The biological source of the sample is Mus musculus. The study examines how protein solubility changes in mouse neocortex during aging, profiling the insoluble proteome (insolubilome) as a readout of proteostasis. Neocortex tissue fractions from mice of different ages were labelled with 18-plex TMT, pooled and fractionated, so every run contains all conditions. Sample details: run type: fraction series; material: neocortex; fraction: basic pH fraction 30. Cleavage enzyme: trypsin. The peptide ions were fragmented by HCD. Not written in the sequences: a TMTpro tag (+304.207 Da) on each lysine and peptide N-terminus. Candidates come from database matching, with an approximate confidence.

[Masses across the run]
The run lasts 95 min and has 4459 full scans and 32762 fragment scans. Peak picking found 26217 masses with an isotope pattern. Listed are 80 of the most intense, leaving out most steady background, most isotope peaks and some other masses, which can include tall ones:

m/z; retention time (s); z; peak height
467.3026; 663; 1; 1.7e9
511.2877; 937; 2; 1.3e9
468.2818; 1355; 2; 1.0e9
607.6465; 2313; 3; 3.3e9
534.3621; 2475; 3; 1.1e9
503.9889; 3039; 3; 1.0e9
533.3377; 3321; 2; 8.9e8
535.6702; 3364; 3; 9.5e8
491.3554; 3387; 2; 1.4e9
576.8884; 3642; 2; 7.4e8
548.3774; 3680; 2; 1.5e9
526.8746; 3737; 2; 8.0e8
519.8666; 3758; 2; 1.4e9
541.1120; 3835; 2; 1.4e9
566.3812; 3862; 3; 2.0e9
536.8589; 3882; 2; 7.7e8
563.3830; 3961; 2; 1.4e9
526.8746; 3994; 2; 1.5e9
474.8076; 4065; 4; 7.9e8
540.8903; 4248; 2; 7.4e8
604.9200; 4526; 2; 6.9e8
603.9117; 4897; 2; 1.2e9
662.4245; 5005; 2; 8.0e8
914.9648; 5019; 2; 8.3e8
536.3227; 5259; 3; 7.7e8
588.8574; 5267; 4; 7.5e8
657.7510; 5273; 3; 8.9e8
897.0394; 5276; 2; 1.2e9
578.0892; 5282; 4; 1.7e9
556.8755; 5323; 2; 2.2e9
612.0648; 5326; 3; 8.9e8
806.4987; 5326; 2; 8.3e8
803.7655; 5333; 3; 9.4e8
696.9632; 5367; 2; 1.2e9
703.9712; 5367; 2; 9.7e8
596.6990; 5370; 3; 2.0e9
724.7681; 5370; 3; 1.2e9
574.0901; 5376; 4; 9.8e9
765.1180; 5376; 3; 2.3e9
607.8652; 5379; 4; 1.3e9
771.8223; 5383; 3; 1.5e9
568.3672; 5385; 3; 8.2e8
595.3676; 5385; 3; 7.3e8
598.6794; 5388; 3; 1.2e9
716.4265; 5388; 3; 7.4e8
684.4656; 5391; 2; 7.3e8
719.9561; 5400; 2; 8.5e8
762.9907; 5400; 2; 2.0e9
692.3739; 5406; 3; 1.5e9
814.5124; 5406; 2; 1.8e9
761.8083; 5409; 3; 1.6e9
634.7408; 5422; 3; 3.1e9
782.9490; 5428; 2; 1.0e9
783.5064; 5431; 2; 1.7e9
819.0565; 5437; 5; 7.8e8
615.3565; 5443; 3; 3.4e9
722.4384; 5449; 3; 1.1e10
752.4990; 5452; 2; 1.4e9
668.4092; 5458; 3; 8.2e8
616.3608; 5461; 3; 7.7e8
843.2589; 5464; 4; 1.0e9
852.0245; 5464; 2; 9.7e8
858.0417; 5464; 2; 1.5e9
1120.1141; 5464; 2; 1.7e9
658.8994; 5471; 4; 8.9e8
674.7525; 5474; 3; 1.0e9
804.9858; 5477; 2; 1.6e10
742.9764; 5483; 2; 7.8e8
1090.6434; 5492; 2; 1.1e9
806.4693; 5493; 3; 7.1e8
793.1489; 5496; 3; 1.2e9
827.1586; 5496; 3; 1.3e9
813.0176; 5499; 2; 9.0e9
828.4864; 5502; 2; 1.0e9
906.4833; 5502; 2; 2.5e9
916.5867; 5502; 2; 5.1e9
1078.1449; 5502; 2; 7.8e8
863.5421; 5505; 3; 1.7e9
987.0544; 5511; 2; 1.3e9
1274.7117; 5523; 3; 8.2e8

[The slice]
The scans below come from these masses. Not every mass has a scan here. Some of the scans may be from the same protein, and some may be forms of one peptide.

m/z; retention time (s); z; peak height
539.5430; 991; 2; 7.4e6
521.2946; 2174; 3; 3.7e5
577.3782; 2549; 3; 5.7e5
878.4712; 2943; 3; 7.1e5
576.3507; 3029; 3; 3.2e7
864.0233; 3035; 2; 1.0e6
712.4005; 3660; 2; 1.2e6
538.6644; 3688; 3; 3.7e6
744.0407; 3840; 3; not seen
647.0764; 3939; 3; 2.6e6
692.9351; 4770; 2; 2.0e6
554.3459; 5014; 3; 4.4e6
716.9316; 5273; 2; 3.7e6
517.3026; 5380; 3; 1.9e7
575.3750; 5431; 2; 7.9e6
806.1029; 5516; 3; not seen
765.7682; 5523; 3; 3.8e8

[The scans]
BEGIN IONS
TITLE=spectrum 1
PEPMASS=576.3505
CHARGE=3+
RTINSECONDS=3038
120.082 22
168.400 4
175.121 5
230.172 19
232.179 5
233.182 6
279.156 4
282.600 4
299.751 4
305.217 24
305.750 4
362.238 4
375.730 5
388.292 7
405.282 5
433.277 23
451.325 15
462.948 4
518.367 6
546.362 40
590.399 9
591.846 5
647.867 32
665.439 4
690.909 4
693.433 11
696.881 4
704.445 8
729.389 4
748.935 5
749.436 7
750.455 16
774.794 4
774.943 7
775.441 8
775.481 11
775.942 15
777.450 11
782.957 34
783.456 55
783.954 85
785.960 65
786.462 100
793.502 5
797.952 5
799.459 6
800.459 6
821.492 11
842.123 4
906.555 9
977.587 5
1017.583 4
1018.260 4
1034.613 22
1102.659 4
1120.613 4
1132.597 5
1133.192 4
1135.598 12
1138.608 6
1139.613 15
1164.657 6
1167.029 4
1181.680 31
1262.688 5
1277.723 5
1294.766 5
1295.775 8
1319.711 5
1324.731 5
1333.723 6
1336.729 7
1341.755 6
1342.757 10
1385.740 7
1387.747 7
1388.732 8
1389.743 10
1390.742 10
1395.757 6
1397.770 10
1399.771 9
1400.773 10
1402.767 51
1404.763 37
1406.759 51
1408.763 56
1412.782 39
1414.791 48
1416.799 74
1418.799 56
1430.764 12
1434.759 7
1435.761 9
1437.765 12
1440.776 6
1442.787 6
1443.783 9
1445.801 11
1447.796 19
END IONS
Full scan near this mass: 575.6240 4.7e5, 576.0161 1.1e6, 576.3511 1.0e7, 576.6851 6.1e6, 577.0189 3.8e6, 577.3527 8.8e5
ID: GALFGANANRK [99%]
What each peak is: immonium F (120.082), cleaved tag (305.217), b1 (362.238), a2 (405.282), b2 (433.277), y1 (451.325), a3 (518.367), b3 (546.362), y2-NH3 (590.399), a4 (665.439), b4 (693.433), y3-NH3 (704.445), b5 (750.455), y4-NH3 (775.481), a6 (793.502), b6 (821.492), y5 (906.555), y6 (977.587), y7-NH3 (1017.583), y7 (1034.613), b9 (1120.613), y8-NH3 (1164.657), y8 (1181.680), y9 (1294.766), y9 13C (1295.775)

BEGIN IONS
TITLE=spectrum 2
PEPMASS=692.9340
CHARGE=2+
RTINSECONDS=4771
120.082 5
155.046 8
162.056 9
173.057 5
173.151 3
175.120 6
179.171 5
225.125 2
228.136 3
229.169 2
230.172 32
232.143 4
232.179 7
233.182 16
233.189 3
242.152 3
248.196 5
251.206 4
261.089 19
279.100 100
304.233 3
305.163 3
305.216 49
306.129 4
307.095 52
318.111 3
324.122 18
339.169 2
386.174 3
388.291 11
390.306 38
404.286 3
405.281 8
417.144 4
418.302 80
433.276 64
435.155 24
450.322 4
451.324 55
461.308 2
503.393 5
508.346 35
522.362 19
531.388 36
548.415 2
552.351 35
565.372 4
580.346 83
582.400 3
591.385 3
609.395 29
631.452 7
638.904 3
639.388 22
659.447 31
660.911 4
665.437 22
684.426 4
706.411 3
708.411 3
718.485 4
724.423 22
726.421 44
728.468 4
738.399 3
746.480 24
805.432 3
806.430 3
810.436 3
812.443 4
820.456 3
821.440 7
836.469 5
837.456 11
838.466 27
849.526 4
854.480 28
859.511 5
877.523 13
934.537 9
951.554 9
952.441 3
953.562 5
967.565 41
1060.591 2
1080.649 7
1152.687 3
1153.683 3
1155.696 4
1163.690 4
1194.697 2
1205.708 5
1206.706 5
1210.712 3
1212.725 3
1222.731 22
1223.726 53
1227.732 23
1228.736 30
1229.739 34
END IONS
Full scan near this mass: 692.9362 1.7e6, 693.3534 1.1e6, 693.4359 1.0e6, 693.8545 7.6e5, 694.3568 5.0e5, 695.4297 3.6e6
ID: IIQSMGK [99%]
What each peak is: cleaved tag (305.216), a1 (390.306), b1 (418.302), y1 (451.324), a2 (503.393), y2 (508.346), b2 (531.388), a3 (631.452), y3 (639.388), b3 (659.447), precursor-NH3++ (684.426), y4-H2O (708.411), a4 (718.485), y4 (726.421), b4-H2O (728.468), b4 (746.480), y5-H2O (836.469), y5-NH3 (837.456), a5 (849.526), y5 (854.480), b5-H2O (859.511), b5 (877.523), b6 (934.537), y6 (967.565)

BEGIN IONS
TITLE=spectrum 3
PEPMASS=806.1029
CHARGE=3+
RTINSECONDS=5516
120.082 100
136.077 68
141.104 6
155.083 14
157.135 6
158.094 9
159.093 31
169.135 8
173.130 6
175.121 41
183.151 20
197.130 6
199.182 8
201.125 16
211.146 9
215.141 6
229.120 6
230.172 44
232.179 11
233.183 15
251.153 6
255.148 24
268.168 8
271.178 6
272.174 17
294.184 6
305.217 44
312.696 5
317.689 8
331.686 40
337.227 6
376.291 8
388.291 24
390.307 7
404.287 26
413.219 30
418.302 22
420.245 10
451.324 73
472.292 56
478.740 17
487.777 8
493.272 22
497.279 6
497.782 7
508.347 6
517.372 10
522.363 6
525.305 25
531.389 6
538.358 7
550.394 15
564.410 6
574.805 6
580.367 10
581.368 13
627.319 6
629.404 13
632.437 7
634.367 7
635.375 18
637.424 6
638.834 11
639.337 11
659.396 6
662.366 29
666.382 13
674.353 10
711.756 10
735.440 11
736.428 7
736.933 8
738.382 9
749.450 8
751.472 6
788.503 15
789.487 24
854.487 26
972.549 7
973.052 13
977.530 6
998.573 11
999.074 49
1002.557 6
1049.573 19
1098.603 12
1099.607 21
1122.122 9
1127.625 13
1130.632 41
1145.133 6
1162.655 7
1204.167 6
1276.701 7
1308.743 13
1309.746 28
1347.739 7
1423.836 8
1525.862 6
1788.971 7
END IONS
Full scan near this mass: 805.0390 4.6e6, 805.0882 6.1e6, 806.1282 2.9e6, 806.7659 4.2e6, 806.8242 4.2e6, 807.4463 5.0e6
ID: GYHYMLANLGFTDIVLER [99%]
What each peak is: immonium F (120.082), immonium Y (136.077), y1-NH3 (158.094), y1 (175.121), cleaved tag (305.217), b3++ (331.686), b4++ (413.219), b5++ (478.740), y8-H2O++ (487.777), b2 (525.305), y5 (629.404), a3 (634.367), b3 (662.366), y9 (1049.573), y10 (1162.655), y11 (1276.701), y12 (1347.739)

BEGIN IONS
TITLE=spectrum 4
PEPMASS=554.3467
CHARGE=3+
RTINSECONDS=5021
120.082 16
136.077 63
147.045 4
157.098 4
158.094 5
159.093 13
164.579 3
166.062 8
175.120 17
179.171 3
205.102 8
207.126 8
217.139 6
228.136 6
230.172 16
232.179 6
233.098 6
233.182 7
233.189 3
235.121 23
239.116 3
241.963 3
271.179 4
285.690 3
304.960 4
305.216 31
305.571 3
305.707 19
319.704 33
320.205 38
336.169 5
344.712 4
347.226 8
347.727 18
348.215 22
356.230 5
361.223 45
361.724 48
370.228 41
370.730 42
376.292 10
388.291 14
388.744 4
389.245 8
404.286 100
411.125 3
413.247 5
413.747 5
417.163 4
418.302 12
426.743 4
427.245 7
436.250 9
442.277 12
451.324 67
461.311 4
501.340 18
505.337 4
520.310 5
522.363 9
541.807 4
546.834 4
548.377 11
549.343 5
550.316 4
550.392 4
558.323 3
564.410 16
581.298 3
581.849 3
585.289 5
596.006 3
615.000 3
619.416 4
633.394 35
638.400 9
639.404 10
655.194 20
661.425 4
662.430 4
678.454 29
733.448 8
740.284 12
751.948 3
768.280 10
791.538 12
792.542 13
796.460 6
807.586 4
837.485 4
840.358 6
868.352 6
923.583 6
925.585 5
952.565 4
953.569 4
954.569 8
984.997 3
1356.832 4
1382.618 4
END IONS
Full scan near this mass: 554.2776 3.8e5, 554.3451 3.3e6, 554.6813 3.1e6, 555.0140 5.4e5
ID: VPHTMLNLK [99%]
What each peak is: cleaved tag (305.216), b3++ (319.704), int PHT (336.169), b4-H2O++ (361.223), b4++ (370.228), a1 (376.292), b1 (404.286), b5-H2O++ (426.743), y1 (451.324), b2 (501.340), y2 (564.410), b3 (638.400), y3-NH3 (661.425), y3 (678.454), y4 (791.538)

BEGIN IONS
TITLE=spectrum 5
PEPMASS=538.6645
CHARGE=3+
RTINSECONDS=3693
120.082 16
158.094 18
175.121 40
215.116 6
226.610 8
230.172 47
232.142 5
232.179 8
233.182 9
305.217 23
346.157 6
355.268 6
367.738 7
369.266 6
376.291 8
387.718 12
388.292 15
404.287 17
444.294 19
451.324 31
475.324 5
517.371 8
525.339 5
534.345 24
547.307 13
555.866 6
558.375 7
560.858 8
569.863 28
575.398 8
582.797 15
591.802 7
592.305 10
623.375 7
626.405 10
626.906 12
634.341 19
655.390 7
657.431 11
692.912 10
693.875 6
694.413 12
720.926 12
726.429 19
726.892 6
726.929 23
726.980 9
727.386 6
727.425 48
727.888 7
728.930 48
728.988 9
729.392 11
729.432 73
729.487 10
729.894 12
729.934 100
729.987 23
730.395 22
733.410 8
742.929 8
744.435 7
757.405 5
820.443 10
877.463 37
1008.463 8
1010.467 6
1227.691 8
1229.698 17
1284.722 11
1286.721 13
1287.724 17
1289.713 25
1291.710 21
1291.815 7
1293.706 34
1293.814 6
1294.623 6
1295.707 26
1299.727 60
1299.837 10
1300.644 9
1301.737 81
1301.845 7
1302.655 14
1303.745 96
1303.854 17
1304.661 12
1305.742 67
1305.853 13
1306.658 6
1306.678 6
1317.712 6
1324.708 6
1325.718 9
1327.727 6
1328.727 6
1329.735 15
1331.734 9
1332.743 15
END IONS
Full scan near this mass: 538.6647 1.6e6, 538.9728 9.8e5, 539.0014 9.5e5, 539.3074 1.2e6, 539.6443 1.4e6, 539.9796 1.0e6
ID: KGSVSALMGR [90%]
What each peak is: y1-NH3 (158.094), y1 (175.121), y2-NH3 (215.116), y2 (232.142), cleaved tag (305.217), y3-NH3 (346.157), b1++ (369.266), b5-H2O++ (525.339), b5++ (534.345), y5 (547.307), b6-H2O++ (560.858), b6++ (569.863), b7++ (626.405), b7++ 13C (626.906), y6 (634.341), y7 (733.410), y8 (820.443), y9 (877.463)

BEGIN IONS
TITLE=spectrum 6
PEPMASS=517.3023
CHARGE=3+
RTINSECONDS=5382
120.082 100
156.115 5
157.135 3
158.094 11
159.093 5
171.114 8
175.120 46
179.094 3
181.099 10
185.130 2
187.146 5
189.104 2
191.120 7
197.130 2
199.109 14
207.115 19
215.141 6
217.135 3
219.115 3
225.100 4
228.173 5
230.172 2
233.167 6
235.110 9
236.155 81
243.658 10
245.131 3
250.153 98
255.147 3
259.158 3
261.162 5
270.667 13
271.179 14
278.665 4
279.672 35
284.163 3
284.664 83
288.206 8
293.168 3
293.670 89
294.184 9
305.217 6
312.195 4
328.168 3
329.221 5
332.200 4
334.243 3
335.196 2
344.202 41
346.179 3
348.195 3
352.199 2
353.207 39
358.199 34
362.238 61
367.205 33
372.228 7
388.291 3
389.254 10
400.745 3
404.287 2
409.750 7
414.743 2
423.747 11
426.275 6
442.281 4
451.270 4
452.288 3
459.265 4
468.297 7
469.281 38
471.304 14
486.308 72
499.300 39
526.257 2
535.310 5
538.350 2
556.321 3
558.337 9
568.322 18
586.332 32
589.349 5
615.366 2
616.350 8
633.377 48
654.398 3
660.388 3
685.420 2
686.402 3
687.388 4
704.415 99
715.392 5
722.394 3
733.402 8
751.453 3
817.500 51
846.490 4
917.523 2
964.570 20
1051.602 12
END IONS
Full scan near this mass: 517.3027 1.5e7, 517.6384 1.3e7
ID: GHSFLAFPTLR [99%]
What each peak is: immonium F (120.082), int LA-CO (157.135), y1-NH3 (158.094), int PT-CO (171.114), y1 (175.120), int PT-H2O (181.099), int LA (185.130), int TL-CO (187.146), int AF-CO (191.120), int TL-H2O (197.130), int PT (199.109), int SF-CO (207.115), int TL (215.141), int FP-CO (217.135), int AF (219.115), int HS (225.100), int FL-CO (233.167), int SF (235.110), y4++ (243.658), int FP (245.131), b2++ (250.153), int FL (261.162), y2-NH3 (271.179), b3-H2O++ (284.664), y2 (288.206), b3++ (293.670), int PTL-H2O (294.184), cleaved tag (305.217), int PTL (312.195), int FPT-H2O (328.168), int FLA (332.200), a1 (334.243), y6-NH3++ (344.202), int FPT (346.179), int SFL (348.195), b4-H2O++ (358.199), b1 (362.238), b4++ (367.205), y3-NH3 (372.228), y3 (389.254), y7-NH3++ (400.745), b5-H2O++ (414.743), b5++ (423.747), b6++ (459.265), y4-H2O (468.297), y4-NH3 (469.281), a2 (471.304), y4 (486.308), b2 (499.300), a3 (558.337), b3-H2O (568.322), b3 (586.332), y5-H2O (615.366), y5-NH3 (616.350), y5 (633.377), y6-H2O (686.402), y6-NH3 (687.388), y6 (704.415), b4-H2O (715.392), b4 (733.402), y7 (817.500), b5 (846.490), b6 (917.523), y8 (964.570), y9 (1051.602)

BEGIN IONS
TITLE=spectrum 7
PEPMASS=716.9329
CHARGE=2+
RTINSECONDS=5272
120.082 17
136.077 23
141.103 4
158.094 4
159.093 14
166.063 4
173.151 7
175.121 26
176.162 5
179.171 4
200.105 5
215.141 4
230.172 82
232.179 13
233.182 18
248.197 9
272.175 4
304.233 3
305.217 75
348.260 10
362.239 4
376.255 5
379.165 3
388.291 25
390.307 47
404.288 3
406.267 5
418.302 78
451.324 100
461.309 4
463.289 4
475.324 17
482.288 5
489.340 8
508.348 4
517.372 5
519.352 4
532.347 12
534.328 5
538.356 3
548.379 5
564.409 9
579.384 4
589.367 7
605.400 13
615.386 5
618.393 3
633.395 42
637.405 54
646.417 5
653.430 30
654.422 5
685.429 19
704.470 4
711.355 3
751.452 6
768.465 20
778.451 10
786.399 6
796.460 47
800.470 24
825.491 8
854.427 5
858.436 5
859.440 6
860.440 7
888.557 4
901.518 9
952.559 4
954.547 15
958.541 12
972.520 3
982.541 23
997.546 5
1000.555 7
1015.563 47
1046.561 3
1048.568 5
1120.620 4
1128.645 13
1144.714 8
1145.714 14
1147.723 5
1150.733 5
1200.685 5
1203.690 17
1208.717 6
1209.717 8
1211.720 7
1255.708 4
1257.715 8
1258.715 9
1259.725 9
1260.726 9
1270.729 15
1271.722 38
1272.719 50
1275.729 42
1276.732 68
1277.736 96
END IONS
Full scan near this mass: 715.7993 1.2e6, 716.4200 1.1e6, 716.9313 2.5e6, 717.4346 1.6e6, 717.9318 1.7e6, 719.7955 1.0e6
ID: IGGTYWK [99%]
What each peak is: immonium Y (136.077), immonium W (159.093), cleaved tag (305.217), int GGTY (379.165), a1 (390.307), b1 (418.302), y1 (451.324), b2 (475.324), b3 (532.347), a4 (605.400), b4-H2O (615.386), b4 (633.395), y2 (637.405), a5 (768.465), b5-H2O (778.451), b5 (796.460), y3 (800.470), y4 (901.518), a6 (954.547), y5 (958.541), b6 (982.541), y6-H2O (997.546), y6 (1015.563)

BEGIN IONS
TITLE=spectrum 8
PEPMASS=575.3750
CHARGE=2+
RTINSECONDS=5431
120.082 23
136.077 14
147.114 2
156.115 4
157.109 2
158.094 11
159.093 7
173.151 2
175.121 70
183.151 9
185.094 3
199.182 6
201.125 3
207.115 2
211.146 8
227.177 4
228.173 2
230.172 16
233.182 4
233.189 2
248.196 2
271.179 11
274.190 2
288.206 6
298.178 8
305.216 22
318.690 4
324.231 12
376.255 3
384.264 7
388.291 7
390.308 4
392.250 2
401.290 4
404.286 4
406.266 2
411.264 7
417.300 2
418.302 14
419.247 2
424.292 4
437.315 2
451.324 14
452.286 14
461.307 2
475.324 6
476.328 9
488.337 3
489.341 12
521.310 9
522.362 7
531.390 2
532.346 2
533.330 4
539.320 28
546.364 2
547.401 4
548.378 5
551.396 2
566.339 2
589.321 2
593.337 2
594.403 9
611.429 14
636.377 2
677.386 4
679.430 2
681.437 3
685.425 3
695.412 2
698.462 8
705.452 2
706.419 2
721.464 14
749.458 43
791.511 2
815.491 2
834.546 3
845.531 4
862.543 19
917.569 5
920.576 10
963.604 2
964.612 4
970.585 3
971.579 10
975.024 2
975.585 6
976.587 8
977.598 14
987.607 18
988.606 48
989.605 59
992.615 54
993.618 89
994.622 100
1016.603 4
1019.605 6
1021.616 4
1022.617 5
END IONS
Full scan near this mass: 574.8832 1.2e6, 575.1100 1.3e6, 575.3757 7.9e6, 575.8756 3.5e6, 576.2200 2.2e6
ID: FSPILIR [98%]
What each peak is: immonium F (120.082), y1-H2O (157.109), y1-NH3 (158.094), y1 (175.121), y2-NH3 (271.179), y2 (288.206), int SPI (298.178), cleaved tag (305.216), int PIL (324.231), y3-NH3 (384.264), y3 (401.290), int SPIL (411.264), a1 (424.292), int PILI (437.315), b1 (452.286), b2-H2O (521.310), b2 (539.320), y5-NH3 (594.403), y5 (611.429), b3 (636.377), y6-NH3 (681.437), y6 (698.462), a4 (721.464), b4 (749.458), a5 (834.546), b5 (862.543)

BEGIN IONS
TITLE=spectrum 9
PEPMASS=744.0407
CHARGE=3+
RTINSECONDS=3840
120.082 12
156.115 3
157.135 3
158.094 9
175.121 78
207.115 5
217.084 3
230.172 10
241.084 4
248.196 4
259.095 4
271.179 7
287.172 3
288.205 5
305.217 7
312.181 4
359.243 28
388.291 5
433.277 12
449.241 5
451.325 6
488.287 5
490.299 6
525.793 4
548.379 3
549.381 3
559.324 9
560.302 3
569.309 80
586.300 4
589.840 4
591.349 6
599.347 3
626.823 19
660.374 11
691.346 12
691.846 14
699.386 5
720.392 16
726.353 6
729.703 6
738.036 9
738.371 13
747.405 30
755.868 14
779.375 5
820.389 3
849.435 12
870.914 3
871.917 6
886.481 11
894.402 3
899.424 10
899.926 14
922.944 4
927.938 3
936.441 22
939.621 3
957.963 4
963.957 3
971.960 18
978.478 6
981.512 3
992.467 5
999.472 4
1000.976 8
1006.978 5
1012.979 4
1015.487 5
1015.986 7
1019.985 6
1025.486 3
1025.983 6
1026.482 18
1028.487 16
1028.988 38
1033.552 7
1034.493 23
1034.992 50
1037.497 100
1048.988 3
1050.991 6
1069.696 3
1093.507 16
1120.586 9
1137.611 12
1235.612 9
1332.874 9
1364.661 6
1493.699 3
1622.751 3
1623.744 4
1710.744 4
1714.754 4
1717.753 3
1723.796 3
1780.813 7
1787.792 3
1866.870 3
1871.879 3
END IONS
ID: QGTEEEDSFRSTAEALR [99%]
What each peak is: immonium F (120.082), y1-NH3 (158.094), y1 (175.121), int EE-H2O (241.084), int EE (259.095), y2-NH3 (271.179), y2 (288.205), cleaved tag (305.217), y3 (359.243), b1 (433.277), y4 (488.287), b2 (490.299), y9++ (525.793), y5 (559.324), y10-H2O++ (560.302), y10++ (569.309), b3 (591.349), y11++ (626.823), y6 (660.374), y12++ (691.346), y12++ 13C (691.846), b4 (720.392), precursor-H2O+++ (738.036), precursor-NH3+++ (738.371), y7 (747.405), y13++ (755.868), y14++ (820.389), b5 (849.435), y15++ (870.914), b13++ (871.917), y8-NH3 (886.481), y16++ (899.424), y16++ 13C (899.926), b14++ (936.441), b15++ (971.960), b6 (978.478), b16-NH3++ (1019.985), y9-NH3 (1033.552), b7 (1093.507), y10-NH3 (1120.586), y10 (1137.611), y11-NH3 (1235.612), y12-NH3 (1364.661), y13-NH3 (1493.699), y14-NH3 (1622.751), y14-NH3 13C (1623.744), y15-NH3 (1723.796), y16-NH3 (1780.813), b14 (1871.879)

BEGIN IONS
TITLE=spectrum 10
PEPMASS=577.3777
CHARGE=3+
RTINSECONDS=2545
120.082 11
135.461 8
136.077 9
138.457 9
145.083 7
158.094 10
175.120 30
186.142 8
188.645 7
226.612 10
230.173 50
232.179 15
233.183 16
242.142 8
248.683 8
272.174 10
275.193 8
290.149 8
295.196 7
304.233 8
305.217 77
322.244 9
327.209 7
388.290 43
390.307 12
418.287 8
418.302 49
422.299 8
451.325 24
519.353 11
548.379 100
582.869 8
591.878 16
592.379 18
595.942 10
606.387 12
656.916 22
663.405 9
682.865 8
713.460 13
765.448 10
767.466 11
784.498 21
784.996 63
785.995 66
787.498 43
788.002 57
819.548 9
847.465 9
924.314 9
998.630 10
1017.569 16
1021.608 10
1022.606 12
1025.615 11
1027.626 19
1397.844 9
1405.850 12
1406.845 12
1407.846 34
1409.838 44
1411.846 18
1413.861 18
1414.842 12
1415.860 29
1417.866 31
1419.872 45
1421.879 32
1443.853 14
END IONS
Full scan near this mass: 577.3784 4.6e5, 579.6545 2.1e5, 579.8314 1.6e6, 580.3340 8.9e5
ID: ITSGSKPK [99%]
What each peak is: cleaved tag (305.217), a1 (390.307), b1 (418.302), y1 (451.325), b2 (519.353), y2 (548.379), b6-H2O++ (582.869), b6++ (591.878), b6++ 13C (592.379), b3 (606.387), y7++ (656.916), b4 (663.405)

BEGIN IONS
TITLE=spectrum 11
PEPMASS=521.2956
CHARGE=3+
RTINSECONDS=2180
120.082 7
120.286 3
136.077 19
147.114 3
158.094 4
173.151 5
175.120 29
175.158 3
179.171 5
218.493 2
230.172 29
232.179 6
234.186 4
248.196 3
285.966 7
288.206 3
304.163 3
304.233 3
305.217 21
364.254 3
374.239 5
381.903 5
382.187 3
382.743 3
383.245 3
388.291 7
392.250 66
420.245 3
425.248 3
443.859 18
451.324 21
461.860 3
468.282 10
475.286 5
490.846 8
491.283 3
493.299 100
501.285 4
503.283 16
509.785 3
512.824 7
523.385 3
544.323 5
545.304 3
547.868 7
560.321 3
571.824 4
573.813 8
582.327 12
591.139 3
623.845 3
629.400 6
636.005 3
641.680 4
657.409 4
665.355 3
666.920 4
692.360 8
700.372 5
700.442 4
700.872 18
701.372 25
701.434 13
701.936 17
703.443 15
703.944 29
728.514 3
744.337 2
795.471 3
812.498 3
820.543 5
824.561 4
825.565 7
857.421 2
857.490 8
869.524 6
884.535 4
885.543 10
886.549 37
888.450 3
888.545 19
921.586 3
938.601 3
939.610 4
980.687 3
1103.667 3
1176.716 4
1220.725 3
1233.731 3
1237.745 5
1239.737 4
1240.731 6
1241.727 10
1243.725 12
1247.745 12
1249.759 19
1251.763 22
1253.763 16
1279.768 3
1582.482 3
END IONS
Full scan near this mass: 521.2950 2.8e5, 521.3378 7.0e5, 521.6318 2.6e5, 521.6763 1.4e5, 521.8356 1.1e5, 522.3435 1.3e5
ID: DREAELQQLR [80%]; alternatively something unlisted [20%]
What each peak is: y1-NH3 (158.094), y1 (175.120), y2 (288.206), cleaved tag (305.217), a1 (392.250), b1 (420.245), b6++ (509.785), y4 (544.323), y9++ (571.824), b7++ (573.813), y5 (657.409), y7 (857.490), b5-NH3 (888.450)

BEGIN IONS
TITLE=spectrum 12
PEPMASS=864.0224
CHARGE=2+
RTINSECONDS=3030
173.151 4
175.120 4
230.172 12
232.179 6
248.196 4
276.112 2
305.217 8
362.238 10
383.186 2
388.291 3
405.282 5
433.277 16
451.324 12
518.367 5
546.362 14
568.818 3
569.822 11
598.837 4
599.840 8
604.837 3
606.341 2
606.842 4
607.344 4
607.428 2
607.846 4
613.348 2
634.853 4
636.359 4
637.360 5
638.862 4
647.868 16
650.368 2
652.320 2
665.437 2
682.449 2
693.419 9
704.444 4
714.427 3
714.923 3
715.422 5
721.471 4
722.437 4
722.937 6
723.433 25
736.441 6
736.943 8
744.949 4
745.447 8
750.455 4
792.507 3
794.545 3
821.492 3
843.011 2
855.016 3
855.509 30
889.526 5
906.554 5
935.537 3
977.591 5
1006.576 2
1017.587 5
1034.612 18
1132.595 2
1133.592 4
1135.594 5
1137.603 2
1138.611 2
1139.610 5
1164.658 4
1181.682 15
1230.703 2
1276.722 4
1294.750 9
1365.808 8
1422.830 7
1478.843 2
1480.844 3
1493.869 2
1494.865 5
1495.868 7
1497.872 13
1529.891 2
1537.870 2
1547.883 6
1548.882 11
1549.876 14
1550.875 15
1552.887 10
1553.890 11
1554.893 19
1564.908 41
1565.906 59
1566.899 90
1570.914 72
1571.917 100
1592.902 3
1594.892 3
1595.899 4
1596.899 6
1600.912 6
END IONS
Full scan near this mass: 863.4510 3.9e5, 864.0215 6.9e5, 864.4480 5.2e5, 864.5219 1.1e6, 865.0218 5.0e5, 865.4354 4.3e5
Same neutral mass as scan 1, at another charge and at about the same time. Recurring here: that scan's b3, b5, b6, y1, y5, y6, y7 and y8.
ID: GALFGANANRK [99%]
What each peak is: cleaved tag (305.217), b1 (362.238), a2 (405.282), b2 (433.277), y1 (451.324), a3 (518.367), b3 (546.362), y2 (607.428), b10++ (638.862), y3-NH3 (704.444), y3 (721.471), b5 (750.455), y4 (792.507), b6 (821.492), precursor-H2O++ (855.016), precursor-NH3++ (855.509), y5-NH3 (889.526), y5 (906.554), b7 (935.537), y6 (977.591), b8 (1006.576), y7-NH3 (1017.587), y7 (1034.612), y8-NH3 (1164.658), y8 (1181.682), b10 (1276.722), y10 (1365.808)

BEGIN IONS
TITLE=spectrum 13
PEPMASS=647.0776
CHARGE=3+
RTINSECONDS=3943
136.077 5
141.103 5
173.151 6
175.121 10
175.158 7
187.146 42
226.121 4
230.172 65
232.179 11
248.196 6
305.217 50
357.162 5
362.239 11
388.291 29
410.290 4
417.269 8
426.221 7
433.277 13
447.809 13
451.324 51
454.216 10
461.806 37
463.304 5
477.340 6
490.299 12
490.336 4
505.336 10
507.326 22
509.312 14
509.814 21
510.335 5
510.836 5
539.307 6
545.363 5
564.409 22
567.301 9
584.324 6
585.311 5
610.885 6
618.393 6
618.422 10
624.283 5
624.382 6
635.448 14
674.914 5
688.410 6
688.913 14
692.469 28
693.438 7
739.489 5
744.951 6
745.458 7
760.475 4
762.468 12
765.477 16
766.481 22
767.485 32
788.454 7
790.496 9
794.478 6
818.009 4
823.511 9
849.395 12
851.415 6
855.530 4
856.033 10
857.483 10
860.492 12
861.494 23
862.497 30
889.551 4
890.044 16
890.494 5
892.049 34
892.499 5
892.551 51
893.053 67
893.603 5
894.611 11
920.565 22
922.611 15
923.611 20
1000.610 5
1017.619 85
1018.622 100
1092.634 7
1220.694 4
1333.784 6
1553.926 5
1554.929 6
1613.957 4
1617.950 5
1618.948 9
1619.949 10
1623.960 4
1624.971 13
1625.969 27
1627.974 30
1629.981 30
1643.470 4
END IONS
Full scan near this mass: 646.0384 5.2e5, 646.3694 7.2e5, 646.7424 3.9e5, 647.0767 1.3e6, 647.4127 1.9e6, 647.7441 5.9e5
ID: GAGKPPMGALK [99%]
What each peak is: cleaved tag (305.217), int PMGA (357.162), b1 (362.239), b2 (433.277), y1 (451.324), int PPMGA (454.216), b4++ (461.806), b3 (490.299), y7++ (509.312), b5++ (510.335), b5++ 13C (510.836), y2 (564.409), int PPMGAL (567.301), y3-NH3 (618.422), b7++ (624.382), y3 (635.448), b9++ (688.410), y4 (692.469), b10++ (744.951), y9-NH3++ (745.458), y5 (823.511), a4 (894.611), y6 (920.565), b4 (922.611), y7 (1017.619), y7 13C (1018.622)

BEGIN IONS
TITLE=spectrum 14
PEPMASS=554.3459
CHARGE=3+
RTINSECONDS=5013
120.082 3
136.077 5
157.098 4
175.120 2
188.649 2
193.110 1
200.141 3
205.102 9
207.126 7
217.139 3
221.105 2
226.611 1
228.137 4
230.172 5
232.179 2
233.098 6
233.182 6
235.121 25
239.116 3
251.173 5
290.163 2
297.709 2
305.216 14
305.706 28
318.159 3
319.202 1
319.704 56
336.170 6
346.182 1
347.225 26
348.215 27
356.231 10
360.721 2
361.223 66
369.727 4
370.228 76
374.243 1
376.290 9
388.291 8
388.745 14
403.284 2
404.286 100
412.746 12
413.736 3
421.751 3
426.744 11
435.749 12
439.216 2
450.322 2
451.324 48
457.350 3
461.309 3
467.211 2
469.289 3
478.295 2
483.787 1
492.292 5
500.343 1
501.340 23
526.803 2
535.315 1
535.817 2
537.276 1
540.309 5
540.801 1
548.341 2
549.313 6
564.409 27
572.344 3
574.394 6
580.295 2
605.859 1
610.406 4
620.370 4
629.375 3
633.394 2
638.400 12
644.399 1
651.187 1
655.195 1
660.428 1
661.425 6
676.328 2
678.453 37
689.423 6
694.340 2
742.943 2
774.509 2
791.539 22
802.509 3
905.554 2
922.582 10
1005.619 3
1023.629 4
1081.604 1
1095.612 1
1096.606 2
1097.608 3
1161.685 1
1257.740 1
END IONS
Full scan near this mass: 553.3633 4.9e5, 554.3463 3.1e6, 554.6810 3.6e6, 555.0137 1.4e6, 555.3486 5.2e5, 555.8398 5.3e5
The same precursor as scan 4 and at about the same time. Recurring here: scan 4's b2, b3, b3++, b4++, y1, y2, y3 and y4.
ID: VPHTMLNLK [99%]
What each peak is: int LN-CO (200.141), int TM-CO (205.102), int PH-CO (207.126), int HT-H2O (221.105), int LN (228.137), int TM (233.098), int PH (235.121), int HT (239.116), cleaved tag (305.216), int PHT-H2O (318.159), b3++ (319.704), int PHT (336.170), int TML (346.182), b4-H2O++ (361.223), b4++ (370.228), a1 (376.290), b1 (404.286), b5-H2O++ (426.744), b5++ (435.749), y1 (451.324), int PHTM (467.211), b6++ (492.292), b2 (501.340), b7-H2O++ (540.309), b7-NH3++ (540.801), precursor-H2O+++ (548.341), b7++ (549.313), y2 (564.409), int PHTML (580.295), b8++ (605.859), a3 (610.406), y8-H2O++ (620.370), y8++ (629.375), b3 (638.400), y3-NH3 (661.425), y3 (678.453), int PHTMLN (694.340), y4-NH3 (774.509), y4 (791.539), y5-NH3 (905.554), y5 (922.582), y6-H2O (1005.619), y6 (1023.629), y8 (1257.740)

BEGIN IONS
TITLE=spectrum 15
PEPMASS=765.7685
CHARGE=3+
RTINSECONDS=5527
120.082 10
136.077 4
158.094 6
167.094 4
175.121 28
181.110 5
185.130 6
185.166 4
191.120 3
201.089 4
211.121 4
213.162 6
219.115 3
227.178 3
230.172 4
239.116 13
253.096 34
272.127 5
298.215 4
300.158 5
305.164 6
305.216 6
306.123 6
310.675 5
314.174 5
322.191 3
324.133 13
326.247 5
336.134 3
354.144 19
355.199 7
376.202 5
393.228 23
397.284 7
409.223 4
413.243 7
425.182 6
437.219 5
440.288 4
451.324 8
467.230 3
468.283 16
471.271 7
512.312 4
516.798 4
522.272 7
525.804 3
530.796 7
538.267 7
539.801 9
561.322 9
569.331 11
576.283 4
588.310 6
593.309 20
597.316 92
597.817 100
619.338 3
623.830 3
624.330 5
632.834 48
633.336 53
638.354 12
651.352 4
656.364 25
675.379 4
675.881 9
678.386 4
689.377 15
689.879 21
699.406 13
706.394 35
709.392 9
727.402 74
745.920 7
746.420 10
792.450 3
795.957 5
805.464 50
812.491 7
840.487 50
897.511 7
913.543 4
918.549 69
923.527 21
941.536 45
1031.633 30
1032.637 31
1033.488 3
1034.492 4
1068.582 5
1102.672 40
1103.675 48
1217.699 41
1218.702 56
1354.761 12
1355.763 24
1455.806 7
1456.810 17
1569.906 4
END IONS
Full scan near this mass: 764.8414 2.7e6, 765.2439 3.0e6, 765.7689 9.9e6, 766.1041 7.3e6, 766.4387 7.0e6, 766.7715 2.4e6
ID: YTSALTHDAILVIAEAFR [99%]
What each peak is: immonium F (120.082), immonium Y (136.077), y1-NH3 (158.094), y1 (175.121), int AL (185.130), int LV-CO (185.166), int AF-CO (191.120), int AE (201.089), int TH-CO (211.121), int LV (213.162), int AF (219.115), int IL (227.178), int TH (239.116), int HD (253.096), int AEA (272.127), int AIL (298.215), int DAI (300.158), y2-NH3 (305.164), cleaved tag (305.216), int IAE (314.174), y2 (322.191), int HDA (324.133), int ILV (326.247), int THD-H2O (336.134), int THD (354.144), y3-NH3 (376.202), y3 (393.228), int AILV (397.284), int DAIL (413.243), int THDA (425.182), int HDAI (437.219), a1 (440.288), int LTHD (467.230), b1 (468.283), y4 (522.272), b7-H2O++ (530.796), b7++ (539.801), b2 (569.331), y5-NH3 (576.283), b8-H2O++ (588.310), y5 (593.309), b8++ (597.316), b8++ 13C (597.817), b9-H2O++ (623.830), b9++ (632.834), b9++ 13C (633.336), b3-H2O (638.354), b3 (656.364), b10++ (689.377), b10++ 13C (689.879), a4 (699.406), y6 (706.394), b4-H2O (709.392), b4 (727.402), b11++ (745.920), b11++ 13C (746.420), y7 (805.464), a5 (812.491), b5 (840.487), a6 (913.543), y8 (918.549), b6-H2O (923.527), b6 (941.536), y9 (1031.633), y9 13C (1032.637), y10 (1102.672), y10 13C (1103.675), y11 (1217.699), y11 13C (1218.702), y12 (1354.761), y13 (1455.806)

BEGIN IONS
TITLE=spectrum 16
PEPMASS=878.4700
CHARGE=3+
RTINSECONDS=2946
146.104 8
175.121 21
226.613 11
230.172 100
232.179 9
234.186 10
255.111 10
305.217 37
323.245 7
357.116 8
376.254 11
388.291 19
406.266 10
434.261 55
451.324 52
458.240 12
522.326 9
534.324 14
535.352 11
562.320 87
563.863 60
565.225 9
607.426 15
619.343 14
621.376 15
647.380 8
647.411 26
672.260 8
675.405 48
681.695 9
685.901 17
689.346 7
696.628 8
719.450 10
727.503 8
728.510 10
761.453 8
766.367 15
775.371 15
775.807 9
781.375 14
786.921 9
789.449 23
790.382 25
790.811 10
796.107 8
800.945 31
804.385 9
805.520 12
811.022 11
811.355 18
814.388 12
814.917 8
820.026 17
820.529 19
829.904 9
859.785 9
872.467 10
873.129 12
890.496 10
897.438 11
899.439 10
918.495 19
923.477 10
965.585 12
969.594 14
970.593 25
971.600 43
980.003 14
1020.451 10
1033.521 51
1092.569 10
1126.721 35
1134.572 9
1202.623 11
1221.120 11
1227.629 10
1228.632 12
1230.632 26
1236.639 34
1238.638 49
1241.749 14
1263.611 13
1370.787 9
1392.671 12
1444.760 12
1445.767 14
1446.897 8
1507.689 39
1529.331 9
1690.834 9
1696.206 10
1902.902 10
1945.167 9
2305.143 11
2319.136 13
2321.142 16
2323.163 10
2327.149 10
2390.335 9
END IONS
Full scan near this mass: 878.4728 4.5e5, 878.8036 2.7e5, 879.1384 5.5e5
ID: EQINEDTEEDGGEKK [99%]
What each peak is: cleaved tag (305.217), a1 (406.266), b1 (434.261), y1 (451.324), a2 (534.324), y4++ (535.352), b2 (562.320), y5++ (563.863), y6++ (621.376), a3 (647.411), b3 (675.405), y7++ (685.901), a4 (761.453), b4 (789.449), y9++ (800.945), precursor-H2O+++ (872.467), a5 (890.496), b5 (918.495), y12++ (980.003), b6 (1033.521), y5 (1126.721), b7 (1134.572), y6 (1241.749), b8 (1263.611), y7 (1370.787), b10 (1507.689)

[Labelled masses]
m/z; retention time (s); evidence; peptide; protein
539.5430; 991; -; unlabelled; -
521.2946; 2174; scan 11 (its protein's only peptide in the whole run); DREAELQQLR (uncertain); Lzts2, if the peptide is right (rests on one peptide)
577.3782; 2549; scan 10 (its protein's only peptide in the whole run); ITSGSKPK; Erich3 (rests on one peptide)
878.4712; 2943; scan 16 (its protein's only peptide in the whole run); EQINEDTEEDGGEKK; Hmgn5 (rests on one peptide)
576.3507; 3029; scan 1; GALFGANANRK; Atp6v1e1
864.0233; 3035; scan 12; GALFGANANRK; Atp6v1e1
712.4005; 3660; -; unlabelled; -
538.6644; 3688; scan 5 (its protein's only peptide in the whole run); KGSVSALMGR; Cul4a (rests on one peptide)
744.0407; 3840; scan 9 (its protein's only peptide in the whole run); QGTEEEDSFRSTAEALR; Parp3 (rests on one peptide)
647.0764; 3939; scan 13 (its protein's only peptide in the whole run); GAGKPPMGALK; Bptf (rests on one peptide)
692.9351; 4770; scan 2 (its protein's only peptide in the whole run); IIQSMGK; Irgm1 (rests on one peptide)
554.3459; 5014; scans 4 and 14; VPHTMLNLK; Agrn
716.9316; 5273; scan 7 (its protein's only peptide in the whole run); IGGTYWK; Heph (rests on one peptide)
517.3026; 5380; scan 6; GHSFLAFPTLR; Agrn
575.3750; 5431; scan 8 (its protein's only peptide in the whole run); FSPILIR; Vps18 (rests on one peptide)
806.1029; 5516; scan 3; GYHYMLANLGFTDIVLER; Gria3
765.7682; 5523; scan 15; YTSALTHDAILVIAEAFR; Gria3

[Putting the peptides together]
- Scans 3 and 15: 2 peptides of Glutamate receptor 3 (Gria3, Q9Z2W9). These scans cover residues 236-253 and 299-316 of its 888 residues.
- Scans 4, 6 and 14: 2 peptides of Agrin (Agrn, A2ASQ1). These scans cover residues 1261-1271 and 1638-1646 of its 1950 residues.